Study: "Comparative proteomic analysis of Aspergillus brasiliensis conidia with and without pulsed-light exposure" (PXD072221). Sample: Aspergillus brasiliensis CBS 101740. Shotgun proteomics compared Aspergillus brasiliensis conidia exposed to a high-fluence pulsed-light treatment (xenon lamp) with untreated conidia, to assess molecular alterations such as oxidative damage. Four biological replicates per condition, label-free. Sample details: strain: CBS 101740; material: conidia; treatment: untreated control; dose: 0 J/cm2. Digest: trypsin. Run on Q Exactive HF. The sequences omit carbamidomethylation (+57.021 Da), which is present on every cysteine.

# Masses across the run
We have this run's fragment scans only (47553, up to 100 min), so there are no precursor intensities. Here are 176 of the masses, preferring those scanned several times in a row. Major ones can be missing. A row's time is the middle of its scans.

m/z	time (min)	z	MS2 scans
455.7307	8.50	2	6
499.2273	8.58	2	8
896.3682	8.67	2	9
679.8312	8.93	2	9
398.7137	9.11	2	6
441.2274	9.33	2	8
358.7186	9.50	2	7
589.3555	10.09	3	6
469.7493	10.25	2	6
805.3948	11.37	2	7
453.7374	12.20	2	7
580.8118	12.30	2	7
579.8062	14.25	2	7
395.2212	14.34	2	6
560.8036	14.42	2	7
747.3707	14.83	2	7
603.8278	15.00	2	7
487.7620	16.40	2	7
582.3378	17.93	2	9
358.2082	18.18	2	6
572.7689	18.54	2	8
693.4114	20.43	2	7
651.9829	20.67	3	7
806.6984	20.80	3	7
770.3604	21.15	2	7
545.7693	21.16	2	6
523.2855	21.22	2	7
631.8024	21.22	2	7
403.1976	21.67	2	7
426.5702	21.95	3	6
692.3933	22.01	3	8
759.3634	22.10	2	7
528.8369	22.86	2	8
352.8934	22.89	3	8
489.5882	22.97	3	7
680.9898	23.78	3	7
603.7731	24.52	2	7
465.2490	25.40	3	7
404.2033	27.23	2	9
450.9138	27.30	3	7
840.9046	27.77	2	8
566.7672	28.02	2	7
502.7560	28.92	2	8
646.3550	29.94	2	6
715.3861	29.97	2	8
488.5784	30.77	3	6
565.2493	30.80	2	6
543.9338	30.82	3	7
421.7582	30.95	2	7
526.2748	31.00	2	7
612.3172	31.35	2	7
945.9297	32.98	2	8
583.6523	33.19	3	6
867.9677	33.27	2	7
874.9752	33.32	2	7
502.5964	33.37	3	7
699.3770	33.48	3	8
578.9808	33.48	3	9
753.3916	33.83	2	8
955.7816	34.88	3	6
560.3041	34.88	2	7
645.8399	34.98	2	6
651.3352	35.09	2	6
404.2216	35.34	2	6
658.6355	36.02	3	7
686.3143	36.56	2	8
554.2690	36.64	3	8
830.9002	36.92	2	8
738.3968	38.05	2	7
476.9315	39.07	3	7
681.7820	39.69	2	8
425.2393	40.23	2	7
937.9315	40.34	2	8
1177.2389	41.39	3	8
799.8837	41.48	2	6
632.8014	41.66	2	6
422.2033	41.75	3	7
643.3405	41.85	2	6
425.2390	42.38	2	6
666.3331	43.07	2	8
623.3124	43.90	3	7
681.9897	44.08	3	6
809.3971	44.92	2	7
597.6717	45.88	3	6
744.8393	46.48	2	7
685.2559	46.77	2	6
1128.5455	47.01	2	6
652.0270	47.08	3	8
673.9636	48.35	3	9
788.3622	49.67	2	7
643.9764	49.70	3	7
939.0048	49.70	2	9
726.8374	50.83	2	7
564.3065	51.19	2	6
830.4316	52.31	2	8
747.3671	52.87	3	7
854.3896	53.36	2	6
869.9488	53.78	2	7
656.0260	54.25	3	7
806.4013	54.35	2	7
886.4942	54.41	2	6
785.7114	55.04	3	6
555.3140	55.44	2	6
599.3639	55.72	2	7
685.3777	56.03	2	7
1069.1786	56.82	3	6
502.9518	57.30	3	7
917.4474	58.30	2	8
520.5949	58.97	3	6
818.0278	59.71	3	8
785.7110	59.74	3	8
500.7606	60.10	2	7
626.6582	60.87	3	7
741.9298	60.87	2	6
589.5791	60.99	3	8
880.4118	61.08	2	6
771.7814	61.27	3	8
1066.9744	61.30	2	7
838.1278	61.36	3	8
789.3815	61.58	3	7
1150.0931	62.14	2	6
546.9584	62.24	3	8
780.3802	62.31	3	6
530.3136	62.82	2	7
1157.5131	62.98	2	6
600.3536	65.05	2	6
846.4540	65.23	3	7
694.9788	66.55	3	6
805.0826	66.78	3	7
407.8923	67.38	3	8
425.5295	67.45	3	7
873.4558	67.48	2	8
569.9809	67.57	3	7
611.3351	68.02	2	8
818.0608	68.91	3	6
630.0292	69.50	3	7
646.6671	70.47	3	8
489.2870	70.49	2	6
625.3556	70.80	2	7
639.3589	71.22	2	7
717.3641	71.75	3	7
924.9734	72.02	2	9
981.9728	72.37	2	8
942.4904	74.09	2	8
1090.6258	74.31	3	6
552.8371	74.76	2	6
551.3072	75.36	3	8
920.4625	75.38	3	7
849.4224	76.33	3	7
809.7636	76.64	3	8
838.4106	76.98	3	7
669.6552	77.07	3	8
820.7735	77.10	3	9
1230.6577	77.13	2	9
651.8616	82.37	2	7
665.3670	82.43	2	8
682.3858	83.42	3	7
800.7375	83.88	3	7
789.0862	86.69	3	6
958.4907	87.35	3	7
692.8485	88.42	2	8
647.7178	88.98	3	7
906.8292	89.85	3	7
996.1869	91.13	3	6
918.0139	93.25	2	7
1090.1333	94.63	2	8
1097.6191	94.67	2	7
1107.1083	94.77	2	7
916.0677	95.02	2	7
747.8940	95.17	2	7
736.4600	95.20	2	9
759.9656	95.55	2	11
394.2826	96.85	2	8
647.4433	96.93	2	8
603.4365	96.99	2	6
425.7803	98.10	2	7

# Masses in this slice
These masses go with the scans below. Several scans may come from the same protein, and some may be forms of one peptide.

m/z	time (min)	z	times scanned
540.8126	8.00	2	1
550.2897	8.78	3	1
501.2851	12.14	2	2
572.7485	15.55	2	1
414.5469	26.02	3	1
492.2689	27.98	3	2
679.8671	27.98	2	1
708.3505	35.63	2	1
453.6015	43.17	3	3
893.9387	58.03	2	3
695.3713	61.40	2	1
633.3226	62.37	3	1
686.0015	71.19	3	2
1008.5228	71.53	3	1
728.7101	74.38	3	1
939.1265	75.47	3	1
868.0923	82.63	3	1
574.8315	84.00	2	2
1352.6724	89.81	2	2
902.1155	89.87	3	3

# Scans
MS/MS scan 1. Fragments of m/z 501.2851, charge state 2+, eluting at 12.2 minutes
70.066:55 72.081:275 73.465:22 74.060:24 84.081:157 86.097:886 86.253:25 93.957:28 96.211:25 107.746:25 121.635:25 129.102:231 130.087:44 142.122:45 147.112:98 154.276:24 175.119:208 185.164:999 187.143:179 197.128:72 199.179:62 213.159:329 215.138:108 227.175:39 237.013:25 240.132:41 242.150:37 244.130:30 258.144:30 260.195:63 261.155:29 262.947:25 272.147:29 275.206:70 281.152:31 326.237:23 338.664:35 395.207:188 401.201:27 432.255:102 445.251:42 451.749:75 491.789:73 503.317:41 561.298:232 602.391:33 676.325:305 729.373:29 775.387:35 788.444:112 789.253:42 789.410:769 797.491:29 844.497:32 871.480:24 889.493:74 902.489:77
Candidate peptides:
- VILDEKER [0.99]
Explained peaks:
y1+ +R 175.12
y3+ +KE 432.26
y4+ +E 561.30
y4++ 281.15
y5+ +D 676.33
y5++ 338.66
y6+ +L 789.41
y6++ 395.21
y7+ +I 902.49
y7++ 451.75
b2+ +VI 213.16
y4-H2O++ 272.15
a2+ 185.16
int(IL-CO) 199.18
int(IL) 227.18
int(EK-H2O) 240.13
int(EK) 258.14
immonium V 72.08
immonium K-NH3 84.08
immonium L/I 86.10

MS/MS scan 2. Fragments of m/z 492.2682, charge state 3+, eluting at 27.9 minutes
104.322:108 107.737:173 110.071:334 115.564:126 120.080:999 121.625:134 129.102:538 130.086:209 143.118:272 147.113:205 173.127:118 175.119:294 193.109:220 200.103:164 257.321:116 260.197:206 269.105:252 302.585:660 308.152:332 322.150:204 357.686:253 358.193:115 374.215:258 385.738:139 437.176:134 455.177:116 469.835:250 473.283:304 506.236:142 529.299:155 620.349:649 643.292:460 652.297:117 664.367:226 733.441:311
Candidate peptides:
- FSDRHVLFVAQR [0.99]
Explained peaks:
y1+ +R 175.12
y3+ +AQ 374.22
y4+ +V 473.28
y5+ +F 620.35
y6+ +L 733.44
y11++ 664.37
b4+ 506.24
b5+ +H 643.29
b5++ 322.15
int(AQ) 200.10
immonium H 110.07
immonium F 120.08

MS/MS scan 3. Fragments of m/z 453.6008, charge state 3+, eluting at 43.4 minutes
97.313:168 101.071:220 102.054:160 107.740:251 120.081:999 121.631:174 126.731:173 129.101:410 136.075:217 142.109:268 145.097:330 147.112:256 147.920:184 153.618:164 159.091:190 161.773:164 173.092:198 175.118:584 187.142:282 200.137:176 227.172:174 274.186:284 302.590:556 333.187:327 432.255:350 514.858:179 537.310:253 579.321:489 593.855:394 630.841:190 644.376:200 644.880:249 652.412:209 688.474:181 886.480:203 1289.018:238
Candidate peptides:
- ATLRPLQFVSAR [0.99]
Explained peaks:
y1+ +R 175.12
y3+ +SA 333.19
y4+ +V 432.26
y5+ +F 579.32
y9++ 537.31
y10++ +L 593.86
y11++ +T 644.38
b2+ +AT 173.09
b6+ 652.41
a2+ 145.10
immonium Q 101.07
immonium F 120.08
y11++ 13C 644.88

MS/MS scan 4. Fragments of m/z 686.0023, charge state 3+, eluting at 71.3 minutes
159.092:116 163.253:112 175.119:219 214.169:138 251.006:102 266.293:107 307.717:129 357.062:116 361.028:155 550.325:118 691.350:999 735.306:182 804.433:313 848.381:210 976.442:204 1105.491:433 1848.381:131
Candidate peptides:
- SFNRDDIQEFLGSGFPAR [0.90]
Explained peaks:
y1+ +R 175.12
y7+ 691.35
y8+ +L 804.43
b6+ 735.31
b7+ +I 848.38
b8+ +Q 976.44
b9+ +E 1105.49

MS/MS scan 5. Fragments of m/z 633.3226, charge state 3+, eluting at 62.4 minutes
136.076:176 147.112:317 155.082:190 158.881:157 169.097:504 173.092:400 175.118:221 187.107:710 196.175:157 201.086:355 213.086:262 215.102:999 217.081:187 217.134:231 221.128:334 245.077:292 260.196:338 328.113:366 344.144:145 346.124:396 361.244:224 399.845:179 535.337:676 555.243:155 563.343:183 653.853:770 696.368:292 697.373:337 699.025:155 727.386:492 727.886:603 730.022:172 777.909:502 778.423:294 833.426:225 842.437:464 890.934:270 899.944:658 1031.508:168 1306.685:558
Candidate peptides:
- VDETFPFIRDDTTTLK [0.99]
Explained peaks:
y1+ +K 147.11
y2+ +L 260.20
y3+ +T 361.24
y5+ +TT 563.34
y11+ 1306.69
y11++ 653.85
y12++ +F 727.39
y13++ +T 777.91
y14++ +E 842.44
y15++ +D 899.94
b2+ +VD 215.10
b3+ +E 344.14
y14-H2O++ 833.43
y15-H2O++ 890.93
a2+ 187.11
int(DT) 217.08
int(DE) 245.08
int(DET-H2O) 328.11
int(DET) 346.12
y12++ 13C 727.89

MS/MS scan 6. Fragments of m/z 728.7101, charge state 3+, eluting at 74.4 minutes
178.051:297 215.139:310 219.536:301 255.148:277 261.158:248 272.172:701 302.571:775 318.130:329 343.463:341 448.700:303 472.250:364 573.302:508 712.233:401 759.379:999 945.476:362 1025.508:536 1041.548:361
Candidate peptides:
- NATLAAIKEYYSVWTAEPR picked at isotope +1 [0.90]
Explained peaks:
y2+ +PR 272.17
y4+ +AE 472.25
y5+ +T 573.30
y6+ +W 759.38
y8+ +SV 945.48
y2-NH3+ 255.15
int(TL) 215.14

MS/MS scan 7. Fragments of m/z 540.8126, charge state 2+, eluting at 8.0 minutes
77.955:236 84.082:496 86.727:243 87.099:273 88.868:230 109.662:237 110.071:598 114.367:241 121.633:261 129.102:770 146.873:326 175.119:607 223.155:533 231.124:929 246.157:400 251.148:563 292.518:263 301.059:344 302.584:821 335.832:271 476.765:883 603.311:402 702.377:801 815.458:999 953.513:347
Candidate peptides:
- KHIVLDEAR [0.99]
Explained peaks:
y1+ +R 175.12
y2+ +A 246.16
y5+ +LDE 603.31
y6+ +V 702.38
y7+ +I 815.46
y8++ +H 476.77
immonium K-NH3 84.08
immonium H 110.07

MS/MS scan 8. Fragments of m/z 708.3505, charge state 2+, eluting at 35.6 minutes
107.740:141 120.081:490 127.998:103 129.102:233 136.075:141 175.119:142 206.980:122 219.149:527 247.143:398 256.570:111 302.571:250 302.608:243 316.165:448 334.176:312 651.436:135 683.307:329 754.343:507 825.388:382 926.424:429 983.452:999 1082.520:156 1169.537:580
Candidate peptides:
- VFSVGTAASSGYNR [0.99]
Explained peaks:
y1+ +R 175.12
y6+ 683.31
y7+ +A 754.34
y8+ +A 825.39
y9+ +T 926.42
y10+ +G 983.45
y11+ +V 1082.52
y12+ +S 1169.54
b2+ +VF 247.14
b3+ +S 334.18
b3-H2O+ 316.17
a2+ 219.15
immonium F 120.08
immonium Y 136.08

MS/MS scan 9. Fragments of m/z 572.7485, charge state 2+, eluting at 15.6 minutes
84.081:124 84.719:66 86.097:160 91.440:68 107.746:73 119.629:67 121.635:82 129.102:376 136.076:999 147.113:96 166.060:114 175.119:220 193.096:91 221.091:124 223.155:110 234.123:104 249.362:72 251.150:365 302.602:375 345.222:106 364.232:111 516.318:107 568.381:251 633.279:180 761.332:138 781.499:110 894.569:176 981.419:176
Candidate peptides:
- YGYQEEAER [0.99]
Explained peaks:
y1+ +R 175.12
y5+ 633.28
y6+ +Q 761.33
y8+ +GY 981.42
b2+ +YG 221.09
a2+ 193.10
immonium Y 136.08

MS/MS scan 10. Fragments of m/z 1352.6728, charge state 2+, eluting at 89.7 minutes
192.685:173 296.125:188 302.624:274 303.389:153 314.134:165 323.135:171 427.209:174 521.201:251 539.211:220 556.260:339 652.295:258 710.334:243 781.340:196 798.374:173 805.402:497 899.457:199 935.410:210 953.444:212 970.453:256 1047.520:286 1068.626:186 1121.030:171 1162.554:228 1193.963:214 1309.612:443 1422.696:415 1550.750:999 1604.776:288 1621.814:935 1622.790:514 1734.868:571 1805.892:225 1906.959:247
Candidate peptides:
- QNPSELETAIAGALFDLESNTQDLK [0.90]
Explained peaks:
y7+ 805.40
y9+ +LE 1047.52
y10+ +D 1162.55
y11+ +F 1309.61
y12+ +L 1422.70
y14+ +GA 1550.75
y15+ +A 1621.81
y16+ +I 1734.87
y17+ +A 1805.89
y18+ +T 1906.96
b7+ 798.37
b9+ +TA 970.45
y15-NH3+ 1604.78
b3-NH3+ 323.14
b5-NH3+ 539.21
b6-NH3+ 652.30
b7-NH3+ 781.34
int(PSE) 314.13
int(PSELE) 556.26

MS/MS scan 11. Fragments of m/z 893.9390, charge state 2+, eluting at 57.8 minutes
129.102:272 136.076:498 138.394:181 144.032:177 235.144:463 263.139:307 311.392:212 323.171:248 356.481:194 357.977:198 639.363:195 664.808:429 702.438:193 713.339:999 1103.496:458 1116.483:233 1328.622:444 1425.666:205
Candidate peptides:
- VYVPPGAPEQFEYYK [0.90]
Explained peaks:
y8+ 1103.50
y11+ +PGA 1328.62
y11++ 664.81
y12+ +P 1425.67
y12++ 713.34
b2+ +VY 263.14
y1-H2O+ 129.10
a2+ 235.14
int(PPGA) 323.17
immonium Y 136.08

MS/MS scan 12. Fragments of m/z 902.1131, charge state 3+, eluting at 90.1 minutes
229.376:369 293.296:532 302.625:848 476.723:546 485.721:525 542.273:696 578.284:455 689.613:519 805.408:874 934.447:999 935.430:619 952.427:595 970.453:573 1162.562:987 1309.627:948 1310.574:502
Same neutral mass as scan 10, in a different charge state and at about the same time. The peaks in common include scan 10's b9+, y7+, y10+ and y11+.
Candidate peptides:
- QNPSELETAIAGALFDLESNTQDLK [0.60]
Explained peaks:
y7+ 805.41
y8+ +E 934.45
y10+ +DL 1162.56
y11+ +F 1309.63
b9+ 970.45

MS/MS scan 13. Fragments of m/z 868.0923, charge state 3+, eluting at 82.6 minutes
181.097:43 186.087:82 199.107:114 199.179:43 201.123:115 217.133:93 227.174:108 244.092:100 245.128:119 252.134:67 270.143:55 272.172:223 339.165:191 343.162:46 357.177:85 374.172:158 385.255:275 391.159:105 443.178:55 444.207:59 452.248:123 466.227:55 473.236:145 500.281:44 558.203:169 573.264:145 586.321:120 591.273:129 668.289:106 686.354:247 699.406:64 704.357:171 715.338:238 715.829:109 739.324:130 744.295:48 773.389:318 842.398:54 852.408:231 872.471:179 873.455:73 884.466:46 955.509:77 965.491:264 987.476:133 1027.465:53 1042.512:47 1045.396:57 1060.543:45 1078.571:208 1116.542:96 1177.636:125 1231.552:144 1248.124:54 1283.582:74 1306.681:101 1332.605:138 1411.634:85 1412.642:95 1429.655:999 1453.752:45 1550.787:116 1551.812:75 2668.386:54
Candidate peptides: no peptide assigned

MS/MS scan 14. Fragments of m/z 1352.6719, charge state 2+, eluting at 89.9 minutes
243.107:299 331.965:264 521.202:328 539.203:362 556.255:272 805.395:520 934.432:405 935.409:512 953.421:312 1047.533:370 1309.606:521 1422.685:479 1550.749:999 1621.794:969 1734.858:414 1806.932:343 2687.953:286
Same precursor as scan 10 and at about the same time. Shared peaks include scan 10's y7+, y9+, y11+, y12+, y14+, y15+ and y16+.
Candidate peptides:
- QNPSELETAIAGALFDLESNTQDLK [0.90]
Explained peaks:
y7+ 805.40
y8+ +E 934.43
y9+ +L 1047.53
y11+ +FD 1309.61
y12+ +L 1422.69
y14+ +GA 1550.75
y15+ +A 1621.79
y16+ +I 1734.86
b2+ +QN 243.11
b5-NH3+ 539.20
b9-NH3+ 953.42
int(PSELE) 556.26

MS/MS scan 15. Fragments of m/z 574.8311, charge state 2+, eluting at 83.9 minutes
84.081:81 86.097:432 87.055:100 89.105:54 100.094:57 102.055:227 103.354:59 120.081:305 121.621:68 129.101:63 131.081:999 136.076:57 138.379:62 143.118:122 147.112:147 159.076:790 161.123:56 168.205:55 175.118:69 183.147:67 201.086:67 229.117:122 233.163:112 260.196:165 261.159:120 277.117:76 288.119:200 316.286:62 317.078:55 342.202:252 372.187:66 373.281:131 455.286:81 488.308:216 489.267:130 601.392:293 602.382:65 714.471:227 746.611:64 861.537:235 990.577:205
Candidate peptides:
- SAEFLLDLLK [0.99]
Explained peaks:
y1+ +K 147.11
y2+ +L 260.20
y3+ +L 373.28
y4+ +D 488.31
y5+ +L 601.39
y6+ +L 714.47
y7+ +F 861.54
y8+ +E 990.58
b2+ +SA 159.08
b3+ +E 288.12
y1-H2O+ 129.10
a2+ 131.08
int(AE) 201.09
int(LD) 229.12
int(FL-CO) 233.16
int(FL) 261.16
int(EF) 277.12
int(LLD) 342.20
int(LLDL) 455.29
int(FLLD) 489.27
immonium K-NH3 84.08
immonium L/I 86.10
immonium E 102.06
immonium F 120.08

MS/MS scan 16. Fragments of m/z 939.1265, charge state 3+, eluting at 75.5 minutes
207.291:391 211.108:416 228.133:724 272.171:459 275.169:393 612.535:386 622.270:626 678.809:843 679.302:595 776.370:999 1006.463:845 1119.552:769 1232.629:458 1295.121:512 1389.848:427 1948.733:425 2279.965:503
Candidate peptides:
- INPYMTNPCHIELILTEGEESVQK [0.90]
Explained peaks:
y2+ +QK 275.17
y7+ 776.37
y9+ +TE 1006.46
y10+ +L 1119.55
y11+ +I 1232.63
b2+ +IN 228.13
b2-NH3+ 211.11

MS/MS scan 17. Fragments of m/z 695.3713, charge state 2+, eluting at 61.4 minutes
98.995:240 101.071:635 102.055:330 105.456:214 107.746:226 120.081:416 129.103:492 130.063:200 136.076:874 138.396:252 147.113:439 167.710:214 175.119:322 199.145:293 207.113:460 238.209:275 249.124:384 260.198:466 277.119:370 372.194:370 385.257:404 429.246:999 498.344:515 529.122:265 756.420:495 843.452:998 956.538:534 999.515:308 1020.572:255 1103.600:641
Candidate peptides:
- ASQFLSEELPIR [0.99]
Explained peaks:
y1+ +R 175.12
y3+ +PI 385.26
y4+ +L 498.34
y6+ +EE 756.42
y7+ +S 843.45
y8+ +L 956.54
y9+ +F 1103.60
immonium Q 101.07
immonium E 102.06
immonium F 120.08

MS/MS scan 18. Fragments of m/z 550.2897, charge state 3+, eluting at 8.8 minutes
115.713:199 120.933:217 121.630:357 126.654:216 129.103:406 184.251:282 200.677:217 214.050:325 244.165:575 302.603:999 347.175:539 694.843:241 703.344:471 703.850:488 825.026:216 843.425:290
Candidate peptides:
- RIDGHNIAEAGRDPK [0.60]
Explained peaks:
y2+ +PK 244.17
y8+ 843.43
b6++ 347.18
b13++ 703.34
y1-H2O+ 129.10
b13-NH3++ 694.84
b13++ 13C 703.85

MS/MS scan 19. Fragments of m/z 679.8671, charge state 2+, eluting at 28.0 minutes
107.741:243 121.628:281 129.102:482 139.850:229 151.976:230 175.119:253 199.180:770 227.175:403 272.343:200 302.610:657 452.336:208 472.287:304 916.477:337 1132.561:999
Candidate peptides:
- ILSETTQNPSIR [0.90]
Explained peaks:
y1+ +R 175.12
y4+ +PSI 472.29
y8+ 916.48
y10+ +SE 1132.56
b2+ +IL 227.18
a2+ 199.18

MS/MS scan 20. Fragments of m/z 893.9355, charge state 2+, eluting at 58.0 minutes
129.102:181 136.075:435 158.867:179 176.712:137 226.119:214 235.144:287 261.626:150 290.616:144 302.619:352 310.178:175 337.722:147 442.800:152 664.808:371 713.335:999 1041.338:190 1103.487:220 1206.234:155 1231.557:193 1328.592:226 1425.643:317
The same precursor as scan 11 and at about the same time. Shared peaks include scan 11's y8+, y11+, y11++, y12+ and y12++.
Candidate peptides:
- VYVPPGAPEQFEYYK [0.90]
Explained peaks:
y2+ +YK 310.18
y8+ 1103.49
y10+ +GA 1231.56
y11+ +P 1328.59
y11++ 664.81
y12+ +P 1425.64
y12++ 713.34
y1-H2O+ 129.10
a2+ 235.14
int(PGA) 226.12
immonium Y 136.08

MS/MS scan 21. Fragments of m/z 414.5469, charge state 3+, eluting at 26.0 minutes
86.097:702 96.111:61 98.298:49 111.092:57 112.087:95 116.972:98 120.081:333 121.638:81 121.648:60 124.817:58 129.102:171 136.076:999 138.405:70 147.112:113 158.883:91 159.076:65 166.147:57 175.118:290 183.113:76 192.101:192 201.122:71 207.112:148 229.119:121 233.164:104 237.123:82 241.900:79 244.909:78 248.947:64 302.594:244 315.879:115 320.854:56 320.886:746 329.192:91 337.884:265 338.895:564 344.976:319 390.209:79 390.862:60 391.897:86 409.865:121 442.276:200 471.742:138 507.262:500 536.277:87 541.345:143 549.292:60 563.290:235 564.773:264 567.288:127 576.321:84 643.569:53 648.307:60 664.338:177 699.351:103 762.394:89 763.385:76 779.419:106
Candidate peptides:
- LDAYGEVYRR [0.99]
Explained peaks:
y1+ +R 175.12
y6+ 779.42
y6++ 390.21
y7++ +Y 471.74
y8++ +A 507.26
y9++ +D 564.77
b2+ +LD 229.12
y4-NH3+ 576.32
y6-NH3+ 762.39
a2+ 201.12
immonium L/I 86.10
immonium R-NH3 112.09
immonium Y 136.08
Probable second peptide in the scan: RATIVYGNAFK (3+, m/z 413.90): y1+ 147.11, b3+ 329.19, b4+ 442.28, y5+ 536.28, b5+ 541.35

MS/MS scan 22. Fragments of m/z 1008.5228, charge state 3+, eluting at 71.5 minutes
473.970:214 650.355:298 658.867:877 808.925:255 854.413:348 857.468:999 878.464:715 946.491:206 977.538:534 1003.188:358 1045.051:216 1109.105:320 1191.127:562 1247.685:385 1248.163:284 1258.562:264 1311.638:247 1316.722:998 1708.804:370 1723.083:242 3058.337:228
Candidate peptides: unassigned

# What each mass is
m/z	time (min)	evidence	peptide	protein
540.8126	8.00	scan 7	KHIVLDEAR	Trehalase (A0A1L9US54)
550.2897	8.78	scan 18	RIDGHNIAEAGRDPK (uncertain)	Trehalase (A0A1L9US54), if the peptide is right
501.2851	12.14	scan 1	VILDEKER	40S ribosomal protein S7 (A0A1L9UWV4)
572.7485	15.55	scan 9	YGYQEEAER	Trehalase (A0A1L9US54)
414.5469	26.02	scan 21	LDAYGEVYRR	40S ribosomal protein S7 (A0A1L9UWV4)
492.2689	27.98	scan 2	FSDRHVLFVAQR	40S ribosomal protein S7 (A0A1L9UWV4)
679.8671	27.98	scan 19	ILSETTQNPSIR	Protein-serine/threonine kinase (A0A1L9UXH7)
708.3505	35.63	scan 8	VFSVGTAASSGYNR	Trehalase (A0A1L9US54)
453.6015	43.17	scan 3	ATLRPLQFVSAR	40S ribosomal protein S7 (A0A1L9UWV4)
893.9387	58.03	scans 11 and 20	VYVPPGAPEQFEYYK	Trehalase (A0A1L9US54)
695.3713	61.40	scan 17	ASQFLSEELPIR	Protein-serine/threonine kinase (A0A1L9UXH7)
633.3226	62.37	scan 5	VDETFPFIRDDTTTLK	Pathogenesis associated protein Cap20 (A0A1L9UG54)
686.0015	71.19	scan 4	SFNRDDIQEFLGSGFPAR	Trehalase (A0A1L9US54)
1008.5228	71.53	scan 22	unlabelled	-
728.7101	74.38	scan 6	NATLAAIKEYYSVWTAEPR picked at isotope +1	Trehalase (A0A1L9US54)
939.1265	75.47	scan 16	INPYMTNPCHIELILTEGEESVQK	Large ribosomal subunit protein uL22 (A0A1L9URT7)
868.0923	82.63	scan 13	unlabelled	-
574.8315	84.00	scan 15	SAEFLLDLLK	Large ribosomal subunit protein uL22 (A0A1L9URT7)
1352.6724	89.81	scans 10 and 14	QNPSELETAIAGALFDLESNTQDLK	40S ribosomal protein S7 (A0A1L9UWV4)
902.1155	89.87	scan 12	QNPSELETAIAGALFDLESNTQDLK (uncertain)	40S ribosomal protein S7 (A0A1L9UWV4), if the peptide is right

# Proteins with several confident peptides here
- Scans 1, 2, 3, 10, 14 and 21: 5 peptides of 40S ribosomal protein S7 (ASPBRDRAFT_38579, A0A1L9UWV4). These scans cover residues 15-51, 89-100, 160-167 and 174-183 of its 201 residues. Scan 12 may belong here too.
- Scans 4, 6, 7, 8, 9, 11 and 20: 6 peptides of Trehalase (ASPBRDRAFT_120012, A0A1L9US54). These scans cover residues 46-63, 109-122, 147-155, 203-217, 362-380 and 627-635 of its 729 residues. Scan 18 may belong here too.
- Scans 15 and 16: 2 peptides of Large ribosomal subunit protein uL22 (ASPBRDRAFT_63028, A0A1L9URT7). These scans cover residues 206-215 and 255-278 of its 305 residues.
- Scans 17 and 19: 2 peptides of Protein-serine/threonine kinase (ASPBRDRAFT_117509, A0A1L9UXH7). These scans cover residues 43-54 and 118-129 of its 438 residues.